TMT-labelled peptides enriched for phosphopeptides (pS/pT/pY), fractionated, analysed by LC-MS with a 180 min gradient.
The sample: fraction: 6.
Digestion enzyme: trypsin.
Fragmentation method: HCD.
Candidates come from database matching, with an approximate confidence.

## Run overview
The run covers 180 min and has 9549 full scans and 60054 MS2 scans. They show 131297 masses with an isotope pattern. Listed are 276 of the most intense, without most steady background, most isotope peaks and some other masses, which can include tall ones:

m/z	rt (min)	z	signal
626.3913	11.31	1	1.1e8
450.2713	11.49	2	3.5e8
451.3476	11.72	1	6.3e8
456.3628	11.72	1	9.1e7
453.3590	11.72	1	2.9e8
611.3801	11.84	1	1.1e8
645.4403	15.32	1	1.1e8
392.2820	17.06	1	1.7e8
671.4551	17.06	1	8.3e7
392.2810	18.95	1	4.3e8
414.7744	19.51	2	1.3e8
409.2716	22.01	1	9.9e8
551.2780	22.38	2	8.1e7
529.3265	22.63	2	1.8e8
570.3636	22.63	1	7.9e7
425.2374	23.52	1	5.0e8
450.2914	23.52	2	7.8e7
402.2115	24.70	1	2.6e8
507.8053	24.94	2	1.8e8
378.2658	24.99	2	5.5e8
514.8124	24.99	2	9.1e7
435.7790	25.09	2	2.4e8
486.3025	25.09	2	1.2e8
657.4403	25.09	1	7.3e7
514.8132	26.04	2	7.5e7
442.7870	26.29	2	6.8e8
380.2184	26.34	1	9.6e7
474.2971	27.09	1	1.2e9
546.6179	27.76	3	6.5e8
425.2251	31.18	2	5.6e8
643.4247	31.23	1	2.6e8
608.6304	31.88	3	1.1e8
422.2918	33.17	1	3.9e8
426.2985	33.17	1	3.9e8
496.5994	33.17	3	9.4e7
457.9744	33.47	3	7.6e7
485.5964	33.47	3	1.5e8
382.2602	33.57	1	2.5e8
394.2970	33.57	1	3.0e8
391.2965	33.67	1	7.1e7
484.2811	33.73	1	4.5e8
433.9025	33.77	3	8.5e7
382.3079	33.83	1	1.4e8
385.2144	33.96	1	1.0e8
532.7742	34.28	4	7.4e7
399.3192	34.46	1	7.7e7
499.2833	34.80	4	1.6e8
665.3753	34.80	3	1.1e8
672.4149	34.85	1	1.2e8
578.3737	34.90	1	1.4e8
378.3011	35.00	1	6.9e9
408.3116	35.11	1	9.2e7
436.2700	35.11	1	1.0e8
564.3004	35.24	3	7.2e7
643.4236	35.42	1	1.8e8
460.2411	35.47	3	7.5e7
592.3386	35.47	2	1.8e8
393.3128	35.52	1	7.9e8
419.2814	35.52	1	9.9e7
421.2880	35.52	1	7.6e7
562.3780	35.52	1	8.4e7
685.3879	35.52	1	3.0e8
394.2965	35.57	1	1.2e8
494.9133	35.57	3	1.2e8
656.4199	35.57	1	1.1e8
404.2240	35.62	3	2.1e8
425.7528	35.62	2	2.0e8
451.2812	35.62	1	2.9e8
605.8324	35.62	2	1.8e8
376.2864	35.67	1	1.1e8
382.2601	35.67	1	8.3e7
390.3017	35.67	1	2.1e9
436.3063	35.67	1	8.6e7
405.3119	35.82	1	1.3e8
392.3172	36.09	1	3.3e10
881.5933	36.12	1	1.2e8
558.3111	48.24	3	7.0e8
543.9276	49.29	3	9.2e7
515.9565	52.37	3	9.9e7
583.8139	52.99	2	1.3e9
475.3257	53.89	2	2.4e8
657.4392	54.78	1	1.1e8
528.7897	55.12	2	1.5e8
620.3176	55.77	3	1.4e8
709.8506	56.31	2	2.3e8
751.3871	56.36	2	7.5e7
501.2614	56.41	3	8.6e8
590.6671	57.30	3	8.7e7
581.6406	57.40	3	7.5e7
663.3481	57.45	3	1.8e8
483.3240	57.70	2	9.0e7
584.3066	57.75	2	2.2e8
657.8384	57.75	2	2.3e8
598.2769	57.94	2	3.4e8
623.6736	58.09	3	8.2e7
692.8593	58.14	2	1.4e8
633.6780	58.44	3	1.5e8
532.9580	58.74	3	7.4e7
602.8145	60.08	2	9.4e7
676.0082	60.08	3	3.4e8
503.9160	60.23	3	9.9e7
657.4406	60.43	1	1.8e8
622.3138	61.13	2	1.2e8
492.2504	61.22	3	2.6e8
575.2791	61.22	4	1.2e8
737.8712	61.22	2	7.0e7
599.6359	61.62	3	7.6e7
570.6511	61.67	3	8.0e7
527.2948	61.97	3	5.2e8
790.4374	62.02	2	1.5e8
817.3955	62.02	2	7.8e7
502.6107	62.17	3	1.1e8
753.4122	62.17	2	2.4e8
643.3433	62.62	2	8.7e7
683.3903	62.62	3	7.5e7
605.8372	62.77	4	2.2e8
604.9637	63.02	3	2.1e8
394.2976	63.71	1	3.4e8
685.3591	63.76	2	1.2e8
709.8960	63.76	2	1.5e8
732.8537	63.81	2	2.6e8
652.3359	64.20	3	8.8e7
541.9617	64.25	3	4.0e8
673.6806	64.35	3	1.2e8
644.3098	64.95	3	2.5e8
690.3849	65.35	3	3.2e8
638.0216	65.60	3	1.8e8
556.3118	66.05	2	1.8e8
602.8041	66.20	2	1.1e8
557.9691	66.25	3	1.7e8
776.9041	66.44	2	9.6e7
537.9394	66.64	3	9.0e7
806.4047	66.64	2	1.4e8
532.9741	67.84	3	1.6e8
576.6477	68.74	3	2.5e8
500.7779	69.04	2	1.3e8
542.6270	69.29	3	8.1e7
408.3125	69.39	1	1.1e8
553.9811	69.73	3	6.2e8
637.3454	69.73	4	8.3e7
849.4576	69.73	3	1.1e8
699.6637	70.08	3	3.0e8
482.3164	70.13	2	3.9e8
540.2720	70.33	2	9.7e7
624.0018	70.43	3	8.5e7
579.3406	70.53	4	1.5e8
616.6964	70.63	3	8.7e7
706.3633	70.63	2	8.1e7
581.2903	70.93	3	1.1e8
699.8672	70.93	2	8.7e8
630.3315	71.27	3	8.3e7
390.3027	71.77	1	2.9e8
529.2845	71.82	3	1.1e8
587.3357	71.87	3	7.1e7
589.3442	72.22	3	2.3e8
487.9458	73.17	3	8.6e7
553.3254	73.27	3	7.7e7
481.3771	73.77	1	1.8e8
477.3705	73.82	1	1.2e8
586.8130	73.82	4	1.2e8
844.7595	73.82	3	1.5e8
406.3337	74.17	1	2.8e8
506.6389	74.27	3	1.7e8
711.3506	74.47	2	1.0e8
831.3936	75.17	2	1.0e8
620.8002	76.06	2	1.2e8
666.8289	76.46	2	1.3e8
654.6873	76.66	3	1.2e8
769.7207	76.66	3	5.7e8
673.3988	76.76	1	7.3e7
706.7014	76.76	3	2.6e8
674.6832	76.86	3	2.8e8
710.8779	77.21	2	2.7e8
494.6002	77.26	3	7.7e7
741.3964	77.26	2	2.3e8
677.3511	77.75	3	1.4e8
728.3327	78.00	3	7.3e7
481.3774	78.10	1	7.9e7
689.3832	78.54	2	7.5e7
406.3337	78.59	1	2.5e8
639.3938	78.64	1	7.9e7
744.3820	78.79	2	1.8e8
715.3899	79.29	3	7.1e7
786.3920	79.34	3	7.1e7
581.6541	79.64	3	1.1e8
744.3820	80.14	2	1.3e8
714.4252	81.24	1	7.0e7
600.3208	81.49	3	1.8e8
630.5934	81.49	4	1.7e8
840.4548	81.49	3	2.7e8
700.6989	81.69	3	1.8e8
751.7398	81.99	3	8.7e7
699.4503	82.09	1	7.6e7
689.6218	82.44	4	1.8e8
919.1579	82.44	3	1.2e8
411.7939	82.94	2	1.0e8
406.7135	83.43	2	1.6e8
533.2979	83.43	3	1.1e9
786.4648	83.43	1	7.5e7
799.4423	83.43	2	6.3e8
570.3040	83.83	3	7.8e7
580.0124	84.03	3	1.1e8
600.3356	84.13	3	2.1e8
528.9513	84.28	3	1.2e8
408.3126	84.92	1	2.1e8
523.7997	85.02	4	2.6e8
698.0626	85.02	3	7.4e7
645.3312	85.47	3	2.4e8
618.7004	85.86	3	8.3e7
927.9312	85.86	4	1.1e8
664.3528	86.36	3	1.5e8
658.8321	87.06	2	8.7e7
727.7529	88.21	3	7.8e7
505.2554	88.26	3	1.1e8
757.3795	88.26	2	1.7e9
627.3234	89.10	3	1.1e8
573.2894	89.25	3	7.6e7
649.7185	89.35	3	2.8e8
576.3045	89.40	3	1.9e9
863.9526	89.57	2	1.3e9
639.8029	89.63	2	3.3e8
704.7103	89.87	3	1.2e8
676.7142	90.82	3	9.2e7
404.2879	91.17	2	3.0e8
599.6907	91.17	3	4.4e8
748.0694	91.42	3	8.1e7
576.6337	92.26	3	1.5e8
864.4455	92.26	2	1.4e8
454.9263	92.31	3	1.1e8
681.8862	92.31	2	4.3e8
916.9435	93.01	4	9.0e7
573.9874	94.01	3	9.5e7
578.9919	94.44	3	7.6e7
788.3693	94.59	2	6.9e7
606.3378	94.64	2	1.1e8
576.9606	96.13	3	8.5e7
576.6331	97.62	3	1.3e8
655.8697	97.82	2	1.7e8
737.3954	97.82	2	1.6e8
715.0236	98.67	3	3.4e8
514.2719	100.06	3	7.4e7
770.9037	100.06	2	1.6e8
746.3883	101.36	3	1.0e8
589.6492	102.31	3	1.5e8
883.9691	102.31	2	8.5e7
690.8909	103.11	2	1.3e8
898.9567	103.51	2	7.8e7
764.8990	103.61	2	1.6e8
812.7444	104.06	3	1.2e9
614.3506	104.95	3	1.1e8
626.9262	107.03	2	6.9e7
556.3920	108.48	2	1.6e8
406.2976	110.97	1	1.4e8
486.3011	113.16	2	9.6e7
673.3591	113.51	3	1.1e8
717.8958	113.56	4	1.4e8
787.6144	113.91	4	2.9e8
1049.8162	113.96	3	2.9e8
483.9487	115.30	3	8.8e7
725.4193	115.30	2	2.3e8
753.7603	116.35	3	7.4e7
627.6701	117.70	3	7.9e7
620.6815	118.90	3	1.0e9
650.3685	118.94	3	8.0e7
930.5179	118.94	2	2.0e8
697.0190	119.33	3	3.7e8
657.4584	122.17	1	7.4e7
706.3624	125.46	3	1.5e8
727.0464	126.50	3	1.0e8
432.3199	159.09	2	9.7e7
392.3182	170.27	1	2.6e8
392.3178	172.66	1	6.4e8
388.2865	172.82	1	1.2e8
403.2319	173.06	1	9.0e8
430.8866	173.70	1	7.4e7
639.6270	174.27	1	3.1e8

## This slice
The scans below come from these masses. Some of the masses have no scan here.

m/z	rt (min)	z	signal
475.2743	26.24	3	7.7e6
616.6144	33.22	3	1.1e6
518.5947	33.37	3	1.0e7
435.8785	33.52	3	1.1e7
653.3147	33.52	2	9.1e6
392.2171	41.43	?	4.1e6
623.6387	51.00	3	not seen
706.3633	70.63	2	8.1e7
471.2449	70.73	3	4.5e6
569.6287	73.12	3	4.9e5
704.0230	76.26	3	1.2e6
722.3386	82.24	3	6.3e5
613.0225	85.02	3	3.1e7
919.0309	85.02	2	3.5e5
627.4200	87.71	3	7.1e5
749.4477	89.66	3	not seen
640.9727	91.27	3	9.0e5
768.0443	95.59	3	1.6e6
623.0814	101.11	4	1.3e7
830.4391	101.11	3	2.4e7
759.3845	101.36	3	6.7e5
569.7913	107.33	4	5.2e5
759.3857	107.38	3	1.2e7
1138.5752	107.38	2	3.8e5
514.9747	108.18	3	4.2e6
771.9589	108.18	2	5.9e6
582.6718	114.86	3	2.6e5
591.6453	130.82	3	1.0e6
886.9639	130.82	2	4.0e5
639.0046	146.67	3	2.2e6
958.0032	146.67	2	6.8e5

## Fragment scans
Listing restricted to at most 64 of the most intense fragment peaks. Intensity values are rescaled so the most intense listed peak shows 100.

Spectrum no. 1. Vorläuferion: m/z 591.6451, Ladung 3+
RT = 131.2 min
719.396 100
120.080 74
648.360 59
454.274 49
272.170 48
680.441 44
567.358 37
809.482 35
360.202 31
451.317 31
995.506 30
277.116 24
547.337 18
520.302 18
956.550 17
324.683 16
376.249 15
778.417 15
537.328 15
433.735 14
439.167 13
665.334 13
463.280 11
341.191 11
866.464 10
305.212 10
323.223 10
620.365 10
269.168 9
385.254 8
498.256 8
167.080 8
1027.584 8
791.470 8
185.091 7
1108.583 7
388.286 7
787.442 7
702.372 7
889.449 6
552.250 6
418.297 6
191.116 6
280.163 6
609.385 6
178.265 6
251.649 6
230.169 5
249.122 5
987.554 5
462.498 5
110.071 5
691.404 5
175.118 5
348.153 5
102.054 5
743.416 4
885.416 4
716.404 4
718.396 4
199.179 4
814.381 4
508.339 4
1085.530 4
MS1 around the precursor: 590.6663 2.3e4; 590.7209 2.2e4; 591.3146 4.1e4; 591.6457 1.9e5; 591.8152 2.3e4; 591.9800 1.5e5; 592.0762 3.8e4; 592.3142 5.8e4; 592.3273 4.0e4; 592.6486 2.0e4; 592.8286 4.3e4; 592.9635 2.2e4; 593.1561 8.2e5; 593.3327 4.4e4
Candidate: [TMTpro]-ASGQAFELILS[Phospho]PR
Estimated confidence: confident, 99%
Assigned peaks:
719.40: b5
120.08: imm F
648.36: b4
454.27: y4-98
272.17: y2
680.44: y6-98
567.36: y5-98
809.48: y7-98
995.51: b7
277.12: internal FE
520.30: b3
956.55: y8-98
376.25: b1
778.42: y6
439.17: y3
665.33: y5
463.28: b2
341.19: y3-98
866.46: b6
305.21: intact tag
620.37: a4
1027.58: y9-98
1108.58: b8
702.37: b5-17
889.45: y7-18
552.25: y4
249.12: internal FE-28
691.40: a5
175.12: y1
348.15: internal AFE
102.05: imm E

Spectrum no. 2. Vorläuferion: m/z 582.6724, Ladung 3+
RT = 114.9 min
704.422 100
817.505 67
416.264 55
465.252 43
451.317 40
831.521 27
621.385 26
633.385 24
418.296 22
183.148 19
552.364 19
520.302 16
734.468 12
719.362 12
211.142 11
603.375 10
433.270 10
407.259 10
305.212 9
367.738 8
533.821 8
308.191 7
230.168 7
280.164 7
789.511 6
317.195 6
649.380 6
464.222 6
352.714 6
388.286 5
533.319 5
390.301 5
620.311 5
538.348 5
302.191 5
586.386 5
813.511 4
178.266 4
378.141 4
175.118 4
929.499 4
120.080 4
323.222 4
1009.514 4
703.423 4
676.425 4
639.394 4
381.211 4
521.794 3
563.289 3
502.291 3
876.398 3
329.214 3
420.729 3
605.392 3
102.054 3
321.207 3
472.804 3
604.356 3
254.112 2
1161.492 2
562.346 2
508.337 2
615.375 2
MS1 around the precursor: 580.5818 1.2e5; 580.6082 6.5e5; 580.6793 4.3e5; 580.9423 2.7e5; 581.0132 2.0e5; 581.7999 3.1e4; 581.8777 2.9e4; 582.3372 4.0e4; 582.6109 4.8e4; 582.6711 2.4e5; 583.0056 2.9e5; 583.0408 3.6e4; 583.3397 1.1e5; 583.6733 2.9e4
Candidate: [TMTpro]-QSLALPLS[Phospho]TK[TMTpro]
Estimated confidence: confident, 98%
Assigned peaks:
704.42: b4
817.51: b5
416.26: y5-98^2+
465.25: y5^2+
451.32: y1
831.52: y5-98
621.39: y3-98
633.39: b3
183.15: internal LP-28
552.36: y2
520.30: b2
734.47: y4-98
719.36: y3
211.14: internal LP
433.27: b1
305.21: intact tag
367.74: y4-98^2+
789.51: a5
378.14: internal PLS[Phospho]
929.50: y5
676.43: a4
521.79: y6^2+
502.29: b2-18
605.39: a3
472.80: y6-98^2+
615.38: b3-18

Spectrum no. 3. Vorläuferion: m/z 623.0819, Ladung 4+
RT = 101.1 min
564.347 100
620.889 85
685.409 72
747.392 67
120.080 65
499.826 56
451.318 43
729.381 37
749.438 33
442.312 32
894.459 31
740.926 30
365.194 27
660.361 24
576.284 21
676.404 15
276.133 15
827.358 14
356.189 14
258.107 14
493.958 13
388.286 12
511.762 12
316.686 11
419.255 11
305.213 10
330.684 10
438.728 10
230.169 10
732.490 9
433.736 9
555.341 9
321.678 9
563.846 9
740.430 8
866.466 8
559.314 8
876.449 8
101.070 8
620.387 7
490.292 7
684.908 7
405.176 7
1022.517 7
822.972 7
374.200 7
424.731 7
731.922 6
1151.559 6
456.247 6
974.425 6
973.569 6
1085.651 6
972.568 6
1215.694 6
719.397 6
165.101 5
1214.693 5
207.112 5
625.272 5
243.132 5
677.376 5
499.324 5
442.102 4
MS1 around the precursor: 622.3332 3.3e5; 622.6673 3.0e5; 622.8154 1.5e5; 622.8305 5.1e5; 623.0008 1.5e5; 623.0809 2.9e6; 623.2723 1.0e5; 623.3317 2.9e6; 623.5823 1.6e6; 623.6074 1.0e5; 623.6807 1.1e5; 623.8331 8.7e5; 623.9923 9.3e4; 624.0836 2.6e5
Candidate: [TMTpro]-NAS[Phospho]TSFQELEDK[TMTpro]K[TMTpro]
Estimated confidence: fairly confident, 90%
Close rivals: [TMTpro]-NAST[Phospho]SFQELEDK[TMTpro]K[TMTpro] - doubtful, 5%
These differ only in where the modification sits.
Assigned peaks, taking the likeliest candidate:
564.35: y4^2+
620.89: y5^2+
685.41: y6^2+
747.39: b5-98
120.08: imm F
499.83: y3^2+
451.32: y1
749.44: y7^2+
442.31: y2^2+
894.46: b6-98
740.93: y7-17^2+
660.36: b4-98
676.40: y6-18^2+
276.13: internal FQ
827.36: b5-18
258.11: internal QE
419.26: b1
305.21: intact tag
555.34: y4-18^2+
740.43: y7-18^2+
559.31: b3-98
101.07: imm Q
490.29: b2
405.18: internal FQE
1022.52: b7-98
822.97: y8^2+
1151.56: b8-98
974.43: b6-18
243.13: internal EL
677.38: internal EDK[TMTpro]

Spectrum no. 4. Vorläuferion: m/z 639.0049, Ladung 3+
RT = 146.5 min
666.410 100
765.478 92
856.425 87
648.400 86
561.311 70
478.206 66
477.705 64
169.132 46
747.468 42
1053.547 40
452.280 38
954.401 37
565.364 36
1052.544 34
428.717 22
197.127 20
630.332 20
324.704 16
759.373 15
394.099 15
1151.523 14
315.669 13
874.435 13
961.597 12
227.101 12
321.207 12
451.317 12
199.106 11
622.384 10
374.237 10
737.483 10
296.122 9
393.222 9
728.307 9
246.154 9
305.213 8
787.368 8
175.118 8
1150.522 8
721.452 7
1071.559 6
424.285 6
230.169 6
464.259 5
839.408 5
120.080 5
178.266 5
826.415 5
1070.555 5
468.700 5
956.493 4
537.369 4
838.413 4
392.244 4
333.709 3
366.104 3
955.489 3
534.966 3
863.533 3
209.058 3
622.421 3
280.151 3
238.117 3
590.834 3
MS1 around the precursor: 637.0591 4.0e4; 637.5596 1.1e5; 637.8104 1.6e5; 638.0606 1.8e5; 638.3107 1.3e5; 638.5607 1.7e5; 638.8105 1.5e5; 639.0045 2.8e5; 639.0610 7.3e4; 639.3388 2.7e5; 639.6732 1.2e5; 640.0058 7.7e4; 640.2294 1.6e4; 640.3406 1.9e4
Candidate: [TMTpro]-FLTVPVPES[Phospho]PAFAR
Estimated confidence: confident, 99%
Assigned peaks:
666.41: b3
765.48: b4
856.43: y8-98
648.40: b3-18
561.31: y5
478.21: y8^2+ iso1
477.71: y8^2+
169.13: internal VP-28
747.47: b4-18
1053.55: y10-98 iso1
452.28: b1
954.40: y8
565.36: b2
1052.54: y10-98
428.72: y8-98^2+
197.13: internal VP
630.33: y6-98
759.37: y7-98
394.10: internal PES[Phospho]
315.67: y6-98^2+
961.60: b6
227.10: internal PE
199.11: internal PE-28
737.48: a4
393.22: y3
728.31: y6
246.15: y2
305.21: intact tag
175.12: y1
1150.52: y10
424.29: a1
464.26: y4
120.08: imm F
468.70: y8-18^2+
956.49: y9-98 iso1
537.37: a2
955.49: y9-98

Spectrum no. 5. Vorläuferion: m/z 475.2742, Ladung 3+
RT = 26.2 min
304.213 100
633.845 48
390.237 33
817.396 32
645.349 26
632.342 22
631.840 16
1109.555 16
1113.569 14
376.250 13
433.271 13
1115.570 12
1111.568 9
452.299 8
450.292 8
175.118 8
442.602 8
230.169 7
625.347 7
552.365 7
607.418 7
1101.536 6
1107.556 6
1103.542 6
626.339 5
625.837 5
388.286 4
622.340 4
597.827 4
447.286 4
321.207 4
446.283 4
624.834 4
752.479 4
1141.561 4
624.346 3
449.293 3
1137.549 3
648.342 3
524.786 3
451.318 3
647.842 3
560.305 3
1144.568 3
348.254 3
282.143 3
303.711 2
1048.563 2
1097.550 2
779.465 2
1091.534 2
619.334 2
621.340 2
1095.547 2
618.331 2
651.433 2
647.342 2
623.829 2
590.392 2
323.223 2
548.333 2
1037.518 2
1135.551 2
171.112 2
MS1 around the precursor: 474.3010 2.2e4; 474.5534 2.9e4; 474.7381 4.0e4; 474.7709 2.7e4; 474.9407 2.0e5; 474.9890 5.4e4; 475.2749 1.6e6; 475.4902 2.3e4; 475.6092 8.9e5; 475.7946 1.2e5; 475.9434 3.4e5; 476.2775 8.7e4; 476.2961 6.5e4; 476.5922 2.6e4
Candidate: [TMTpro]-AGPDGDK[TMTpro]R
Estimated confidence: fairly confident, 95%
Assigned peaks:
304.21: y2^2+
390.24: y4^2+
817.40: b6
645.35: b4
376.25: b1
433.27: b2
175.12: y1
625.35: b7^2+
607.42: y2
524.79: y7^2+
348.25: a1
1048.56: y7
779.47: y4
590.39: y2-17
548.33: internal DK[TMTpro]

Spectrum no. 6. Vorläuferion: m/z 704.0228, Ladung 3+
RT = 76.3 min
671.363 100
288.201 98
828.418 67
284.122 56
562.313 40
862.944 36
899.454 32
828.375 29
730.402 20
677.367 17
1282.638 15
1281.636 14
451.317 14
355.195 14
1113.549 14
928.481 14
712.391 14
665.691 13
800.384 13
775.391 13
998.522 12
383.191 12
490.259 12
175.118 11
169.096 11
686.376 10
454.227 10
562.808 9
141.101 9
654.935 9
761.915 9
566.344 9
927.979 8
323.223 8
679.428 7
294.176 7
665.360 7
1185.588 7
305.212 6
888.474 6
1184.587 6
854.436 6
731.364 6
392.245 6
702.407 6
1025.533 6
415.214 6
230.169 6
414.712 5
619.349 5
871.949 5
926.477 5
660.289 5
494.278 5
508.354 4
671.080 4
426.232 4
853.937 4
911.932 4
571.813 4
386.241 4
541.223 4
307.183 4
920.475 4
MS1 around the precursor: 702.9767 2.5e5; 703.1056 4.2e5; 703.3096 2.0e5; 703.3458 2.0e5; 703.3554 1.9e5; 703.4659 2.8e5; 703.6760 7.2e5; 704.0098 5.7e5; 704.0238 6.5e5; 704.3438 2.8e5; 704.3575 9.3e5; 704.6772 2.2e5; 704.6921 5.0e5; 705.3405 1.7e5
Candidate: [TMTpro]-LRQS[Phospho]SEHIGLDSDLR
Estimated confidence: leaning, 80%
Close rivals: [TMTpro]-LRQSS[Phospho]EHIGLDSDLR - doubtful, 10%
These differ only in where the modification sits.
Assigned peaks, taking the likeliest candidate:
671.36: p-98^3+
288.20: y2
862.94: b13-98^2+
775.39: y7
490.26: y4
175.12: y1
562.81: b7-98^2+
761.92: b11-98^2+
305.21: intact tag
888.47: y8
1025.53: y9
619.35: b8-98^2+
494.28: b6-98^2+
911.93: b13^2+
386.24: b4-98^2+

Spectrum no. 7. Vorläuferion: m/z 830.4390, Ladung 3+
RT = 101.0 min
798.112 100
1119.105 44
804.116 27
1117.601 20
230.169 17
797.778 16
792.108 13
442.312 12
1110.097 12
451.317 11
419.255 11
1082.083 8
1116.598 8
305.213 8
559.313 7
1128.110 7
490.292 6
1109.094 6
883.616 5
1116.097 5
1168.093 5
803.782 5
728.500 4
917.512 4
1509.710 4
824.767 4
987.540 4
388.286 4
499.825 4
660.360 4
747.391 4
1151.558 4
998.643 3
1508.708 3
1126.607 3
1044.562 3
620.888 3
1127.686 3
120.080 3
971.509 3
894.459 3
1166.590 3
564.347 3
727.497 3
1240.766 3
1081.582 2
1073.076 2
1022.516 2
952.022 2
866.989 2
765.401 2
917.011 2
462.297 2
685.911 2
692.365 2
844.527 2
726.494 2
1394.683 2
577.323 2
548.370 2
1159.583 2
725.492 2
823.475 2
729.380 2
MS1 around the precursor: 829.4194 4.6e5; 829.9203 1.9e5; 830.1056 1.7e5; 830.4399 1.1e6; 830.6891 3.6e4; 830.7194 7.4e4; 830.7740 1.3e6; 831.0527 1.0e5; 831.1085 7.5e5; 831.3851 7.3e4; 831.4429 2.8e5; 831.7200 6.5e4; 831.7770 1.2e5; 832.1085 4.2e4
Candidate: [TMTpro]-NAS[Phospho]TSFQELEDK[TMTpro]K[TMTpro]
Estimated confidence: tentative, 40%
Close rivals: [TMTpro]-NASTS[Phospho]FQELEDK[TMTpro]K[TMTpro] - doubtful, 30%; [TMTpro]-NAST[Phospho]SFQELEDK[TMTpro]K[TMTpro] - doubtful, 20%
These differ only in where the modification sits.
Assigned peaks, taking the likeliest candidate:
797.78: p-98^3+
442.31: y2^2+
451.32: y1
419.26: b1
305.21: intact tag
559.31: b3-98
490.29: b2
883.62: y2
917.51: y10^2+ iso1
1509.71: b11-98 iso1
824.77: p-17^3+
499.83: y3^2+
660.36: b4-98
747.39: b5-98
1151.56: b8-98
998.64: y3
1508.71: b11-98
620.89: y5^2+
1127.69: y4
120.08: imm F
894.46: b6-98
564.35: y4^2+
1240.77: y5
1022.52: b7-98
917.01: y10^2+
462.30: a2

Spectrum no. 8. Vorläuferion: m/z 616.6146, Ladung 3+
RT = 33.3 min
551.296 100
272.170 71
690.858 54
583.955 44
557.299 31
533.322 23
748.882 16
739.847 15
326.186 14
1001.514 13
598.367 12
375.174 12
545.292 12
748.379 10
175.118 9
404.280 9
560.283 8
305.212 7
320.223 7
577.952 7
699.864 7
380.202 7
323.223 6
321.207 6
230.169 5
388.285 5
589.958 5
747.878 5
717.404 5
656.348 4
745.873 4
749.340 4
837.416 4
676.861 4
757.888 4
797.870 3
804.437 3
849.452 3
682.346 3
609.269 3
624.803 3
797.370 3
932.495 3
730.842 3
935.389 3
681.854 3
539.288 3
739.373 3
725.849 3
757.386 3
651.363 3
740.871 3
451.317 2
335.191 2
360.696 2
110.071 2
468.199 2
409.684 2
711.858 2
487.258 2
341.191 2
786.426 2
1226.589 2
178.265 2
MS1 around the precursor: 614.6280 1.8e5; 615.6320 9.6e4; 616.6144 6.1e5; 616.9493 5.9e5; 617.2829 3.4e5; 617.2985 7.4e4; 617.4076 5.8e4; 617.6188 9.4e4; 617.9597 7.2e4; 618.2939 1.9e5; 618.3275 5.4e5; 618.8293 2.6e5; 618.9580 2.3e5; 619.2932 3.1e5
Candidate: [TMTpro]-VEPSSQS[Phospho]PGRS[Phospho]PR
Estimated confidence: confident, 99%
Assigned peaks:
272.17: y2
583.96: p-98^3+
533.32: b2
739.85: b11-98^2+
326.19: y6-98^2+
1001.51: b7-98
375.17: y6^2+
175.12: y1
404.28: b1
305.21: intact tag
717.40: b4
656.35: b10-98^2+
749.34: y6
804.44: b5
609.27: y11-98^2+
932.50: b6
651.36: y6-98
409.68: y7-98^2+
341.19: y3-98
786.43: b5-18

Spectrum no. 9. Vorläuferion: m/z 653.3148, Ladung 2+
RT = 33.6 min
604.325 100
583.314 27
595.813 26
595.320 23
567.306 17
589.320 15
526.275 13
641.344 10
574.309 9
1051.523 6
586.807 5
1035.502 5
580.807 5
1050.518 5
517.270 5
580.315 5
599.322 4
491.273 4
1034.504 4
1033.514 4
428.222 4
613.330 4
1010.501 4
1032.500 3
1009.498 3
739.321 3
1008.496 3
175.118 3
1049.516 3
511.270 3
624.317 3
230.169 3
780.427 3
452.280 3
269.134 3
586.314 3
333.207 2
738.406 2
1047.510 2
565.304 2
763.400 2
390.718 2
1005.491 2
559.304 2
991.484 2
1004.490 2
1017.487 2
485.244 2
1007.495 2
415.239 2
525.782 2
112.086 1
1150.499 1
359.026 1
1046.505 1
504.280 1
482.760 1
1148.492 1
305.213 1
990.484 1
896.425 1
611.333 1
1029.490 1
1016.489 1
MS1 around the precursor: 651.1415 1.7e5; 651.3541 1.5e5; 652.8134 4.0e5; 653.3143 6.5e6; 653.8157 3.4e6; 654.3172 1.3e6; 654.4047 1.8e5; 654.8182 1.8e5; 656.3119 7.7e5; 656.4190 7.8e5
Candidate: [TMTpro]-FDGRPSS[Phospho]R
Estimated confidence: fairly confident, 85%
Close rivals: [TMTpro]-FDGRPS[Phospho]SR - doubtful, 10%
These differ only in where the modification sits.
Assigned peaks, taking the likeliest candidate:
604.33: p-98^2+
567.31: b2
641.34: y6-98
517.27: b7-98^2+
428.22: y4-98
739.32: y6
175.12: y1
780.43: b4
452.28: b1
763.40: b4-17
390.72: b4^2+
112.09: imm R-17
482.76: b6^2+
305.21: intact tag

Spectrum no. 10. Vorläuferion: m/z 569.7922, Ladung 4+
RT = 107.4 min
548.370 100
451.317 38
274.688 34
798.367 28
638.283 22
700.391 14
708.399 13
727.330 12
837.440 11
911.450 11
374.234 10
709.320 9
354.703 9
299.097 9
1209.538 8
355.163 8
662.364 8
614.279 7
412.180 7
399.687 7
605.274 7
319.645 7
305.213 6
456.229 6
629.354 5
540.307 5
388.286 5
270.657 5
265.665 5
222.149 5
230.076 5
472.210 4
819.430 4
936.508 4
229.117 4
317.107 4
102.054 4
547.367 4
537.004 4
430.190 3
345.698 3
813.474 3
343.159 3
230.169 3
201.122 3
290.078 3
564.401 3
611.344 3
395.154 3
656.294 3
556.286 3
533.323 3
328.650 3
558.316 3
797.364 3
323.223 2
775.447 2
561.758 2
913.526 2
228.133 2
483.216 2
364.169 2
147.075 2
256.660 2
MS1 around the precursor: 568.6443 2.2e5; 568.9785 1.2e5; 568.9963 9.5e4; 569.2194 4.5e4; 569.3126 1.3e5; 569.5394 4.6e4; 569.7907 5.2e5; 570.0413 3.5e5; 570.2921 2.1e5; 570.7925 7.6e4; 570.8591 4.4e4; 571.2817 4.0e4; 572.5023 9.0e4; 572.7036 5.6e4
Candidate: [TMTpro]-S[Phospho]PSAALNDSLVEC[Carbamidomethyl]PK[TMTpro]
Estimated confidence: confident, 99%
Assigned peaks:
548.37: y2
451.32: y1
274.69: y2^2+
798.37: b5
638.28: b3-18
700.39: b5-98
708.40: y3
727.33: b4
837.44: y4
911.45: b6
709.32: b4-18
354.70: y3^2+
299.10: internal NDS-18
1209.54: b9-18
305.21: intact tag
629.35: b4-98
230.08: internal ND
472.21: b1
819.43: y4-18
936.51: y5
229.12: internal VE
317.11: internal NDS
102.05: imm E
430.19: internal LNDS
813.47: b6-98
343.16: internal LND
201.12: internal SL
290.08: internal EC[Carbamidomethyl]
656.29: b3
558.32: b3-98
228.13: internal LN

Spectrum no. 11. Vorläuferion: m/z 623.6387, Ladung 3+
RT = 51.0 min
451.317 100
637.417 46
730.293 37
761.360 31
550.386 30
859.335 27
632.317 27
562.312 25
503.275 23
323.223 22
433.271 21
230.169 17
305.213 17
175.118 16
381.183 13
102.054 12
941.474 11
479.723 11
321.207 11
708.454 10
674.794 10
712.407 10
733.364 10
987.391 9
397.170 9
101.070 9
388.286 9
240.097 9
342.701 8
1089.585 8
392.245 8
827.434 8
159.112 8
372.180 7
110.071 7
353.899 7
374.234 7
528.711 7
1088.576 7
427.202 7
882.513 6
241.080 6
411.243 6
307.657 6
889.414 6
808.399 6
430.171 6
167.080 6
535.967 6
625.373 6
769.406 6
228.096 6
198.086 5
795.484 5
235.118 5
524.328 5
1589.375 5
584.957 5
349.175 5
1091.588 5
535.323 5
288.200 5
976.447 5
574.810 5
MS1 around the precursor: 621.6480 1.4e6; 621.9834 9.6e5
Candidate: [TMTpro]-S[Phospho]EEEQSSASVK[TMTpro]
Estimated confidence: fairly confident, 90%
Assigned peaks:
451.32: y1
637.42: y3
730.29: b3
761.36: b4-98
550.39: y2
859.34: b4
632.32: b3-98
503.28: b2-98
305.21: intact tag
102.05: imm E
708.45: y4
987.39: b5
101.07: imm Q
882.51: y6
889.41: b5-98
795.48: y5
976.45: b6-98

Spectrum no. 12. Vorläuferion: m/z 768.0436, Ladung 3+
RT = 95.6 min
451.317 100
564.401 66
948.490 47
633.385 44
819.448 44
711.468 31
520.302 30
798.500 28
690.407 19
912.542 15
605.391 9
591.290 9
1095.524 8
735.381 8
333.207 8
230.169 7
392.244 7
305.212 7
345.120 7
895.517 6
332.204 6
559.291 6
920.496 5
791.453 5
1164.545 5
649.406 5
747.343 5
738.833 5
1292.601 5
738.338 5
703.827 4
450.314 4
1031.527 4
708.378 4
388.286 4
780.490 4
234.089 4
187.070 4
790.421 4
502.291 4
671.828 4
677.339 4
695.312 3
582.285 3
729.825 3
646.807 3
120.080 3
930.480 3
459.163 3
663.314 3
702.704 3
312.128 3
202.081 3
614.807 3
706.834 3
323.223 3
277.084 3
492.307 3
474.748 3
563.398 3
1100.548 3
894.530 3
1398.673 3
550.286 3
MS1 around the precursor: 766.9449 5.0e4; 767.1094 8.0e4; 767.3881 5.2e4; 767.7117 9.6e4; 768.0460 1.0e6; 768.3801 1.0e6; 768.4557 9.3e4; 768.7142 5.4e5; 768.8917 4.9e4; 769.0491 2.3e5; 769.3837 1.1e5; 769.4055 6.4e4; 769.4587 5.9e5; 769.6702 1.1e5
Candidate: [TMTpro]-SQIGEEM[Oxidation]S[Phospho]QNSFIK[TMTpro]
Estimated confidence: confident, 99%
Assigned peaks:
451.32: y1
564.40: y2
948.49: b6
633.39: b3
819.45: b5
711.47: y3
520.30: b2
798.50: y4
690.41: b4
912.54: y5
605.39: a3
1095.52: b7
735.38: p-98^3+
392.24: b1
305.21: intact tag
895.52: y5-17
920.50: a6
791.45: a5
1164.55: b8-98
1292.60: b9-98
1031.53: b7-64
780.49: y4-18
187.07: internal GE
502.29: b2-18
120.08: imm F
930.48: b6-18
202.08: internal NS
277.08: internal EM[Oxidation]
492.31: a2
894.53: y5-18

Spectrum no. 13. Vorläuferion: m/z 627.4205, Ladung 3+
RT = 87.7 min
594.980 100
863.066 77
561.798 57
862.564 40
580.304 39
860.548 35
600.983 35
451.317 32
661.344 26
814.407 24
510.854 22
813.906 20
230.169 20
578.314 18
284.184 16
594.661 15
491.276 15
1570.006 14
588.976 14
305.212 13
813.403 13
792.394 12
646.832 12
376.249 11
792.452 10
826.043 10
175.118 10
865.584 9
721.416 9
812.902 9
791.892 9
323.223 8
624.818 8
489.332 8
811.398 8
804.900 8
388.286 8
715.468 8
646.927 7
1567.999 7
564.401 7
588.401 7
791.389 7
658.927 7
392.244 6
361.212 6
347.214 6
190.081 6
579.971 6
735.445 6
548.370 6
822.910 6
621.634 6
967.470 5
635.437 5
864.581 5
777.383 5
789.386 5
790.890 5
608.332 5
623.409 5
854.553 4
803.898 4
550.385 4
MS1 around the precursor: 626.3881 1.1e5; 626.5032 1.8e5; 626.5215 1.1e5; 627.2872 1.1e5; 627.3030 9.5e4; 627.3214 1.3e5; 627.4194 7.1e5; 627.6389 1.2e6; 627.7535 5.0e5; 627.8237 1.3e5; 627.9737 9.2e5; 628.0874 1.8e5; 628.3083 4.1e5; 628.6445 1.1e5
Candidate: [TMTpro]-ALVK[TMTpro]PQAIK[TMTpro]
Estimated confidence: confident, 99%
Assigned peaks:
860.55: y5
451.32: y1
510.85: b4^2+
305.21: intact tag
376.25: b1
489.33: b2
715.47: b8^2+
646.93: y6^2+
564.40: y2
588.40: b3
658.93: b7^2+
635.44: y3
623.41: b6^2+

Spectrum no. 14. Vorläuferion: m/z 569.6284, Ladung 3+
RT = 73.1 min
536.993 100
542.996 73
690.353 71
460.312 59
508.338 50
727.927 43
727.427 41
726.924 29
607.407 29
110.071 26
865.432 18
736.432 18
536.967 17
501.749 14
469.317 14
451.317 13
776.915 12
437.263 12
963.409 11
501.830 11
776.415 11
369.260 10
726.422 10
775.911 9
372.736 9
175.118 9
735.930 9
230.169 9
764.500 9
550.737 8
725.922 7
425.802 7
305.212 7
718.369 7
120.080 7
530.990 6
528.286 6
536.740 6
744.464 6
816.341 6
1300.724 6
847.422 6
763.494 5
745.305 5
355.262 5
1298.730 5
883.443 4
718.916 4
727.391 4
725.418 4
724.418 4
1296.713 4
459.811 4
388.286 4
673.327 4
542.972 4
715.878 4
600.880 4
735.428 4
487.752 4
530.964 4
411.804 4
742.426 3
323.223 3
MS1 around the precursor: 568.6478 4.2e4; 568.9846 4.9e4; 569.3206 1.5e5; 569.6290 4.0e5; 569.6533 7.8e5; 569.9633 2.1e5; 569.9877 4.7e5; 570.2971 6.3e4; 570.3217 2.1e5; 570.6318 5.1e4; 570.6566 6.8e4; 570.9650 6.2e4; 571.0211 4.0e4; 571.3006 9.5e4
Candidate: [TMTpro]-S[Phospho]SGEAFHVGK[TMTpro]
Estimated confidence: tentative, 50%
Close rivals: [TMTpro]-SS[Phospho]GEAFHVGK[TMTpro] - tentative, 45%
These differ only in where the modification sits.
Assigned peaks, taking the likeliest candidate:
508.34: y2
607.41: y3
110.07: imm H
865.43: b6-98
536.97: p-98^3+
501.75: b7-98^2+
451.32: y1
963.41: b6
372.74: y4^2+
550.74: b7^2+
305.21: intact tag
718.37: b5-98
120.08: imm F
744.46: y4
816.34: b5
745.31: b4

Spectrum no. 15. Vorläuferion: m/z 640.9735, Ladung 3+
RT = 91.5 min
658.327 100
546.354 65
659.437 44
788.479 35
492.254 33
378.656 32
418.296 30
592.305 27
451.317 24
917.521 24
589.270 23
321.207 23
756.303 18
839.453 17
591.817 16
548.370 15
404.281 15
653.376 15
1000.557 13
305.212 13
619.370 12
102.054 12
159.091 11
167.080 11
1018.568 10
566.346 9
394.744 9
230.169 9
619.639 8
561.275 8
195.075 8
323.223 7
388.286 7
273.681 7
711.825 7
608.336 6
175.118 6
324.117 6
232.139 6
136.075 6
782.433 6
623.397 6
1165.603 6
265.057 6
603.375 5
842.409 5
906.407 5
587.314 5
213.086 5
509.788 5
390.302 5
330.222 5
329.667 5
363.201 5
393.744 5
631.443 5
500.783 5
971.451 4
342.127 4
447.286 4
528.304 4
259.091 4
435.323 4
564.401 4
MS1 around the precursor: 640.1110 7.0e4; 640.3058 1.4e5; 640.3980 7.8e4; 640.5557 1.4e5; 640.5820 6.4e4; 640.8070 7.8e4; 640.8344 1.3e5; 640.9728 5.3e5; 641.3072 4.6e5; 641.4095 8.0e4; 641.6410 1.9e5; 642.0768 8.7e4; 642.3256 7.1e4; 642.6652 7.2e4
Candidate: [TMTpro]-LQLEETM[Oxidation]PS[Phospho]PYGR
Estimated confidence: confident, 99%
Assigned peaks:
658.33: y6-98
546.35: b2
659.44: b3
788.48: b4
492.25: y4
378.66: y6^2+
418.30: b1
917.52: b5
756.30: y6
1000.56: b6-18
305.21: intact tag
102.05: imm E
1018.57: b6
619.64: p-64^3+
561.28: y5-98
175.12: y1
232.14: y2
136.08: imm Y
1165.60: b7
265.06: internal PS[Phospho]
906.41: y8-98
390.30: a1
329.67: y6-98^2+
631.44: a3
259.09: internal EE

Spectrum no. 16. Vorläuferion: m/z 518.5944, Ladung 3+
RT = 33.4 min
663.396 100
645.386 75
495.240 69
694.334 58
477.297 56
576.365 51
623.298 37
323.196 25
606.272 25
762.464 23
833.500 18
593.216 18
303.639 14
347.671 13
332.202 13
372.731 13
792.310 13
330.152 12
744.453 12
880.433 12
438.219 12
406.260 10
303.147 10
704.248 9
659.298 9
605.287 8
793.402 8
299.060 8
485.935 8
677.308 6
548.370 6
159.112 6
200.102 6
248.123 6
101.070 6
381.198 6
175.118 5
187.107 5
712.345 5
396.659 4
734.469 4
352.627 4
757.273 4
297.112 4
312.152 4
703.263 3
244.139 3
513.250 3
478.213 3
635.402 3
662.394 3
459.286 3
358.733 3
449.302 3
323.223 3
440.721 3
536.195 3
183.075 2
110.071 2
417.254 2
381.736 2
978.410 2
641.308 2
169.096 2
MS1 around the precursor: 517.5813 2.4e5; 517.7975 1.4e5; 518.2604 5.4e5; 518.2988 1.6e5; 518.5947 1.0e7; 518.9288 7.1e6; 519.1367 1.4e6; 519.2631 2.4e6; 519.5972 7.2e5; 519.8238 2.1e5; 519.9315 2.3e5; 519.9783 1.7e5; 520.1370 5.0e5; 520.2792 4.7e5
Candidate: [TMTpro]-TAVSVAQGGHS[Phospho]R
Estimated confidence: confident, 99%
Assigned peaks:
663.40: b4
645.39: b4-18
495.24: y5-98
694.33: y7-98
477.30: b2
576.37: b3
623.30: y6-98
762.46: b5
833.50: b6
593.22: y5
347.67: y7-98^2+
792.31: y7
744.45: b5-18
880.43: y9-98
438.22: y4-98
406.26: b1
704.25: y6-17
793.40: y8-98
485.94: p-98^3+
548.37: a3
159.11: internal VS-28
200.10: internal AQ
248.12: y5-98^2+
101.07: imm Q
381.20: y3-98
175.12: y1
187.11: internal VS
396.66: y7^2+
734.47: a5
352.63: y6-17^2+
297.11: y5^2+
312.15: y6-98^2+
703.26: y6-18
244.14: y2-98
635.40: a4
459.29: b2-18
449.30: a2
440.72: y9-98^2+
536.20: y4
110.07: imm H
978.41: y9
169.10: internal VS-18

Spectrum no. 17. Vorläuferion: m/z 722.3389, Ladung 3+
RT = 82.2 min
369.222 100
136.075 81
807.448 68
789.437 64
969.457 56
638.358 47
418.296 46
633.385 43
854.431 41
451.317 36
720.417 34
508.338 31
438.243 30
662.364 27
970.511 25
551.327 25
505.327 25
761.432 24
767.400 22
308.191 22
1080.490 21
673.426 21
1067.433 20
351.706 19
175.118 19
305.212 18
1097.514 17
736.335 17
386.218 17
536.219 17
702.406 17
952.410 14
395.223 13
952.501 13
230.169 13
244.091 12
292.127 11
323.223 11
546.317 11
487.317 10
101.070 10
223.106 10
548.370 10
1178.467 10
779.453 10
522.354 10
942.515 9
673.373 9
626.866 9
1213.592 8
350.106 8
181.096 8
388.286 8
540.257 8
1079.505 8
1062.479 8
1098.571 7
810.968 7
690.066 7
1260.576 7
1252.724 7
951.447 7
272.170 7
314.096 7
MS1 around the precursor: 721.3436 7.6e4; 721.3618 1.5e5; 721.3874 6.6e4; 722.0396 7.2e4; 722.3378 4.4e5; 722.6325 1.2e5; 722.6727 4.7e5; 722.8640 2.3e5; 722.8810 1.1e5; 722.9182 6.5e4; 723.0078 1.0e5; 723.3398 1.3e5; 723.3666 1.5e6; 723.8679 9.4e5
Candidate: [TMTpro]-LSQSSYQDSESLS[Phospho]PPR
Estimated confidence: confident, 99%
Assigned peaks:
369.22: y3
136.08: imm Y
807.45: b5
789.44: b5-18
969.46: y9-98
638.36: y6-98
418.30: b1
633.39: b3
854.43: y8-98
720.42: b4
438.24: y4-98
970.51: b6
551.33: y5-98
505.33: b2
767.40: y7-98
1067.43: y9
175.12: y1
305.21: intact tag
1097.51: y10-98
736.34: y6
536.22: y4
702.41: b4-18
952.41: y8
952.50: b6-18
244.09: internal QD
292.13: internal YQ
487.32: b2-18
101.07: imm Q
1178.47: y10-17
779.45: a5
942.52: a6
1213.59: b8
1098.57: b7
1260.58: y11-98
272.17: y2

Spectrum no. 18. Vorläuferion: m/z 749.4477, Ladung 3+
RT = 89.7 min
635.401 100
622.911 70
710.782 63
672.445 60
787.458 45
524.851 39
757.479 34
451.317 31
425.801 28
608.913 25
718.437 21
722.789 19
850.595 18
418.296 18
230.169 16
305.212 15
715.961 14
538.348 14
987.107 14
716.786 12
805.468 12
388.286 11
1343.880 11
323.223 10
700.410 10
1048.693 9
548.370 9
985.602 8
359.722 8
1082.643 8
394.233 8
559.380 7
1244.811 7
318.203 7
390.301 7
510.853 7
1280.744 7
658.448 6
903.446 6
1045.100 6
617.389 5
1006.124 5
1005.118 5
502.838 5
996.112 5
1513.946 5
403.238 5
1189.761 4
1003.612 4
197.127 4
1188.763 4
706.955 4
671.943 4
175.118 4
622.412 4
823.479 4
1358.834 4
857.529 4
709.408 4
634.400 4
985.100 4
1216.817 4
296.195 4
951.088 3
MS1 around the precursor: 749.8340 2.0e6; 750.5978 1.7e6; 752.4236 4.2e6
Candidate: [TMTpro]-IK[TMTpro]PTPVVST[Phospho]PSK[TMTpro]
Estimated confidence: confident, 99%
Assigned peaks:
635.40: y3
622.91: b6^2+
672.45: b7^2+
524.85: b4^2+
757.48: b9-98^2+
451.32: y1
425.80: b2^2+
718.44: y4-98
850.60: b2
418.30: b1
305.21: intact tag
715.96: b8^2+
538.35: y2
716.79: p-98^3+
805.47: y5-98
1343.88: b7
1048.69: b4
359.72: y4-98^2+
1244.81: b6
318.20: y3^2+
390.30: a1
903.45: y5
617.39: y3-18
1513.95: b9-98
403.24: y5-98^2+
1003.61: y7-98
197.13: internal PV
706.96: b8-18^2+
1216.82: a6
296.20: internal PVV

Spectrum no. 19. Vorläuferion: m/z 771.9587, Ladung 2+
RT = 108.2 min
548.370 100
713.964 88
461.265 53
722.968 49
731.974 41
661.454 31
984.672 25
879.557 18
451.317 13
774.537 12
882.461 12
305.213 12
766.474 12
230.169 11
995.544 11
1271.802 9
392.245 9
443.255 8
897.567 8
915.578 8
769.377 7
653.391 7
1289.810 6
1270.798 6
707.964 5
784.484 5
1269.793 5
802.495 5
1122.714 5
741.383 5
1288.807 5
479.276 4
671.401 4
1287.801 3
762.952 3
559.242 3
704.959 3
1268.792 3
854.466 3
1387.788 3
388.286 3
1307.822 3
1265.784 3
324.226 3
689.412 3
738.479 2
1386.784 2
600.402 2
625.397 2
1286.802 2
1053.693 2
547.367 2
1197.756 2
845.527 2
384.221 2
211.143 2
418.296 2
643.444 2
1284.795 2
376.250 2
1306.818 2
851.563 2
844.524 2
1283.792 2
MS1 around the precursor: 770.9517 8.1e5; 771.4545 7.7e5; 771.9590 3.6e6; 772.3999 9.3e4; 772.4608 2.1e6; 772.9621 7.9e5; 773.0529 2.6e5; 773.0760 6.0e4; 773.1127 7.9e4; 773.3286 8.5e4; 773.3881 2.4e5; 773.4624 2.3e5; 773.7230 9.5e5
Candidate: [TMTpro]-SS[Phospho]PIILPK[TMTpro]
Estimated confidence: confident, 99%
Assigned peaks:
548.37: y2
461.27: b2-98
722.97: p-98^2+
661.45: y3
984.67: y6
451.32: y1
774.54: y4
882.46: b5
305.21: intact tag
995.54: b6
392.25: b1
897.57: b6-98
769.38: b4
784.48: b5-98
741.38: a4
671.40: b4-98
762.95: p-18^2+
559.24: b2
854.47: a5
324.23: internal PII
1053.69: y7-98
211.14: internal PI
643.44: y3-18

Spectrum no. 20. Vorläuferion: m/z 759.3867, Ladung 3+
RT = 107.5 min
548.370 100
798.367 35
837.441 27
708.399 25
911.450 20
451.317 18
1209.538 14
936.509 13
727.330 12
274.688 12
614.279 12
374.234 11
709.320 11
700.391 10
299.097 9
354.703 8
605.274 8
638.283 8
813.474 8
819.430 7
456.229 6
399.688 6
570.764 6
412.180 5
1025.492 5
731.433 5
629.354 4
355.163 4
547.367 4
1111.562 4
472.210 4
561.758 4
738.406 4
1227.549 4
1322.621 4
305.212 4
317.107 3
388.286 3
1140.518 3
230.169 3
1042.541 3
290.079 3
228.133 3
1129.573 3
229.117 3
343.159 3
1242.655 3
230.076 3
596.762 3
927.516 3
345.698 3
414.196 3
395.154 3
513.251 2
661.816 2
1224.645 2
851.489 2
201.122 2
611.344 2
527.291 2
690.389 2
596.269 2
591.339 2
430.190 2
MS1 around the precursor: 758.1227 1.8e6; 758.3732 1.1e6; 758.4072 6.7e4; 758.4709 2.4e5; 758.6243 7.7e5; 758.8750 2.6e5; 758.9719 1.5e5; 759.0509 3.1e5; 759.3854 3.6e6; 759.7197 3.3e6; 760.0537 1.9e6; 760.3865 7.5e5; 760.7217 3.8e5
Same neutral mass as scan 10, in a different charge state and at about the same time. The peaks in common include that scan's b6, y1, y2, y2^2+, y3, y3^2+, y4 and y5.
Candidate: [TMTpro]-S[Phospho]PSAALNDSLVEC[Carbamidomethyl]PK[TMTpro]
Estimated confidence: confident, 99%
Assigned peaks:
548.37: y2
798.37: b5
837.44: y4
708.40: y3
911.45: b6
451.32: y1
1209.54: b9-18
936.51: y5
727.33: b4
274.69: y2^2+
709.32: b4-18
700.39: b5-98
299.10: internal NDS-18
354.70: y3^2+
638.28: b3-18
813.47: b6-98
819.43: y4-18
1025.49: b7
629.35: b4-98
472.21: b1
1227.55: b9
1322.62: b10-18
305.21: intact tag
317.11: internal NDS
1140.52: b8
1042.54: b8-98
290.08: internal EC[Carbamidomethyl]
228.13: internal LN
1129.57: b9-98
229.12: internal VE
343.16: internal LND
1242.66: b10-98
230.08: internal ND
927.52: b7-98
414.20: internal ALND
201.12: internal SL
690.39: y3-18
430.19: internal LNDS

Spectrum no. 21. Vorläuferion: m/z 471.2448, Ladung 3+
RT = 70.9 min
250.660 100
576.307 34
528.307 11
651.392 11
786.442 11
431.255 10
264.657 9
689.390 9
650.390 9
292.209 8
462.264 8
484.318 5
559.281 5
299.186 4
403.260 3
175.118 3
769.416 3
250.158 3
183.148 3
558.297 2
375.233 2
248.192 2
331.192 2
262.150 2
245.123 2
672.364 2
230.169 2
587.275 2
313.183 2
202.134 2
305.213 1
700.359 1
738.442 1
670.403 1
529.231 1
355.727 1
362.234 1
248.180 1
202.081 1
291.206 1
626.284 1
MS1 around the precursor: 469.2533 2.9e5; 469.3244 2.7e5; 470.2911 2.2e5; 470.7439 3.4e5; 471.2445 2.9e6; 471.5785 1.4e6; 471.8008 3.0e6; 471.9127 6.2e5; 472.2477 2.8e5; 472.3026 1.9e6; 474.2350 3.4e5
Candidate: [TMTpro]-GS[Phospho]PPINSLSR
Estimated confidence: confident, 99%
Assigned peaks:
576.31: y5
528.31: b3-98
786.44: y7
431.26: b2-98
689.39: y6
462.26: y4
559.28: y5-17
175.12: y1
769.42: y7-17
558.30: y5-18
375.23: y3
262.15: y2
245.12: y2-17
672.36: y6-17
305.21: intact tag
738.44: b5-98
529.23: b2
362.23: b1
626.28: b3

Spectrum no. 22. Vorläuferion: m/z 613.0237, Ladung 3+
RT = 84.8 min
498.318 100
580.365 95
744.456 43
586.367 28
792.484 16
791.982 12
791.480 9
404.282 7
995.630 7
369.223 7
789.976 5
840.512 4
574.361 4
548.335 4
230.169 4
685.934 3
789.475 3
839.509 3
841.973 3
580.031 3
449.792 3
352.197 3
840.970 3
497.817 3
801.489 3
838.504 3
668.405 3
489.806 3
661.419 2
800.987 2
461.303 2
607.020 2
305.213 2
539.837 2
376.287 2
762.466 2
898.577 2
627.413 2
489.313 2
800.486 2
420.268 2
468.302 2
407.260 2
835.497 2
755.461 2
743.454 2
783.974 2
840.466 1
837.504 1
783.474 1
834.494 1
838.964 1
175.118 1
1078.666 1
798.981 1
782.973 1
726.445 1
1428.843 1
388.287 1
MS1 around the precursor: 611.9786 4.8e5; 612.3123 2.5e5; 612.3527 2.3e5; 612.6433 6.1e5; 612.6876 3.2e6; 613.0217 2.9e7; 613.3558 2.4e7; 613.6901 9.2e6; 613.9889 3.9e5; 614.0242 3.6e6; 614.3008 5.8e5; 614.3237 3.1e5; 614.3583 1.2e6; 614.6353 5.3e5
Candidate: [TMTpro]-VGSLT[Phospho]PPK[TMTpro]PPR
Estimated confidence: confident, 99%
Assigned peaks:
498.32: y6^2+
580.37: p-98^3+
744.46: b5-98
404.28: b1
995.63: y6
369.22: y3
548.34: b3
685.93: b8-98^2+
449.79: y5^2+
352.20: y3-17
668.41: y10-98^2+
489.81: y6-17^2+
661.42: b4
461.30: b2
607.02: p-18^3+
305.21: intact tag
539.84: y7-98^2+
376.29: a1
898.58: y5
627.41: internal PPK[TMTpro]
175.12: y1
1078.67: y7-98

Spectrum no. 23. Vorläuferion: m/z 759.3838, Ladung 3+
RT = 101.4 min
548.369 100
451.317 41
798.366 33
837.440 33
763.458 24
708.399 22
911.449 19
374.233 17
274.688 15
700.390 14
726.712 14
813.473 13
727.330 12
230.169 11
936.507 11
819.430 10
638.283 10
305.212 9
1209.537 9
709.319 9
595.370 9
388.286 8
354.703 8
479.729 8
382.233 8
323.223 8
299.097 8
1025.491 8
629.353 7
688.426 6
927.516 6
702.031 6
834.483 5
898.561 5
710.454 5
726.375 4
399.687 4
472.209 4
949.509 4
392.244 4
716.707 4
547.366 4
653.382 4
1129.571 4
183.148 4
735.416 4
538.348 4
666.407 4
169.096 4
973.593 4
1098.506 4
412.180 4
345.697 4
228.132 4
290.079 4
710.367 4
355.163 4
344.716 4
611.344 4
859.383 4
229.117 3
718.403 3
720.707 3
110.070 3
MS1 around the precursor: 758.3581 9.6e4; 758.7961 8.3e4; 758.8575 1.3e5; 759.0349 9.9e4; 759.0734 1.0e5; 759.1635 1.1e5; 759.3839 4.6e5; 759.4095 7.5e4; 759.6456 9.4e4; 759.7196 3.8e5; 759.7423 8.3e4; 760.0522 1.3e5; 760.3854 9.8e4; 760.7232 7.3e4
The same precursor as scan 20, but 6 min earlier. The peaks in common include scan 20's b7, y1, y2, y2^2+, y3, y3^2+, y4 and y5.
Candidate: [TMTpro]-S[Phospho]PSAALNDSLVEC[Carbamidomethyl]PK[TMTpro]
Estimated confidence: confident, 98%
Assigned peaks:
548.37: y2
451.32: y1
798.37: b5
837.44: y4
708.40: y3
911.45: b6
274.69: y2^2+
700.39: b5-98
813.47: b6-98
727.33: b4
936.51: y5
819.43: y4-18
638.28: b3-18
305.21: intact tag
1209.54: b9-18
709.32: b4-18
354.70: y3^2+
1025.49: b7
629.35: b4-98
927.52: b7-98
472.21: b1
1129.57: b9-98
228.13: internal LN
290.08: internal EC[Carbamidomethyl]
229.12: internal VE

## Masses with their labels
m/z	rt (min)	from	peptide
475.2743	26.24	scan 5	[TMTpro]-AGPDGDK[TMTpro]R
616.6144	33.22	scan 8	[TMTpro]-VEPSSQS[Phospho]PGRS[Phospho]PR
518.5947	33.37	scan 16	[TMTpro]-TAVSVAQGGHS[Phospho]R
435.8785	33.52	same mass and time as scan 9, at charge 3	[TMTpro]-FDGRPSS[Phospho]R (site uncertain)
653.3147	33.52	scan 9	[TMTpro]-FDGRPSS[Phospho]R (site uncertain)
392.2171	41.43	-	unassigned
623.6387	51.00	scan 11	[TMTpro]-S[Phospho]EEEQSSASVK[TMTpro]
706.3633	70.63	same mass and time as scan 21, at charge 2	[TMTpro]-GS[Phospho]PPINSLSR
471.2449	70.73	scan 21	[TMTpro]-GS[Phospho]PPINSLSR
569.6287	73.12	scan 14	[TMTpro]-S[Phospho]SGEAFHVGK[TMTpro] (site uncertain)
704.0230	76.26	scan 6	[TMTpro]-LRQS[Phospho]SEHIGLDSDLR (site uncertain)
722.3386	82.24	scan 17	[TMTpro]-LSQSSYQDSESLS[Phospho]PPR
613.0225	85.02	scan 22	[TMTpro]-VGSLT[Phospho]PPK[TMTpro]PPR
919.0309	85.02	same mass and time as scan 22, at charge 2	[TMTpro]-VGSLT[Phospho]PPK[TMTpro]PPR
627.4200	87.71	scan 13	[TMTpro]-ALVK[TMTpro]PQAIK[TMTpro]
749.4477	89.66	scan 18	[TMTpro]-IK[TMTpro]PTPVVST[Phospho]PSK[TMTpro]
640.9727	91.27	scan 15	[TMTpro]-LQLEETM[Oxidation]PS[Phospho]PYGR
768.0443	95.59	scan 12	[TMTpro]-SQIGEEM[Oxidation]S[Phospho]QNSFIK[TMTpro]
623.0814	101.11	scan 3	[TMTpro]-NAS[Phospho]TSFQELEDK[TMTpro]K[TMTpro] (site uncertain)
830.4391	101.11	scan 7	[TMTpro]-NAS[Phospho]TSFQELEDK[TMTpro]K[TMTpro] (site uncertain)
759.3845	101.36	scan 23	[TMTpro]-S[Phospho]PSAALNDSLVEC[Carbamidomethyl]PK[TMTpro]
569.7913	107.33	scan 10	[TMTpro]-S[Phospho]PSAALNDSLVEC[Carbamidomethyl]PK[TMTpro]
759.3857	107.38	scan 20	[TMTpro]-S[Phospho]PSAALNDSLVEC[Carbamidomethyl]PK[TMTpro]
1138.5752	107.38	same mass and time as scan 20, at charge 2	[TMTpro]-S[Phospho]PSAALNDSLVEC[Carbamidomethyl]PK[TMTpro]
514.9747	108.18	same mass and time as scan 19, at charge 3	[TMTpro]-SS[Phospho]PIILPK[TMTpro]
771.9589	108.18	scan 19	[TMTpro]-SS[Phospho]PIILPK[TMTpro]
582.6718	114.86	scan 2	[TMTpro]-QSLALPLS[Phospho]TK[TMTpro]
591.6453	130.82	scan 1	[TMTpro]-ASGQAFELILS[Phospho]PR
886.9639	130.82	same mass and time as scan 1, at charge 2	[TMTpro]-ASGQAFELILS[Phospho]PR
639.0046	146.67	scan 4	[TMTpro]-FLTVPVPES[Phospho]PAFAR
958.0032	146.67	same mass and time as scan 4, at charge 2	[TMTpro]-FLTVPVPES[Phospho]PAFAR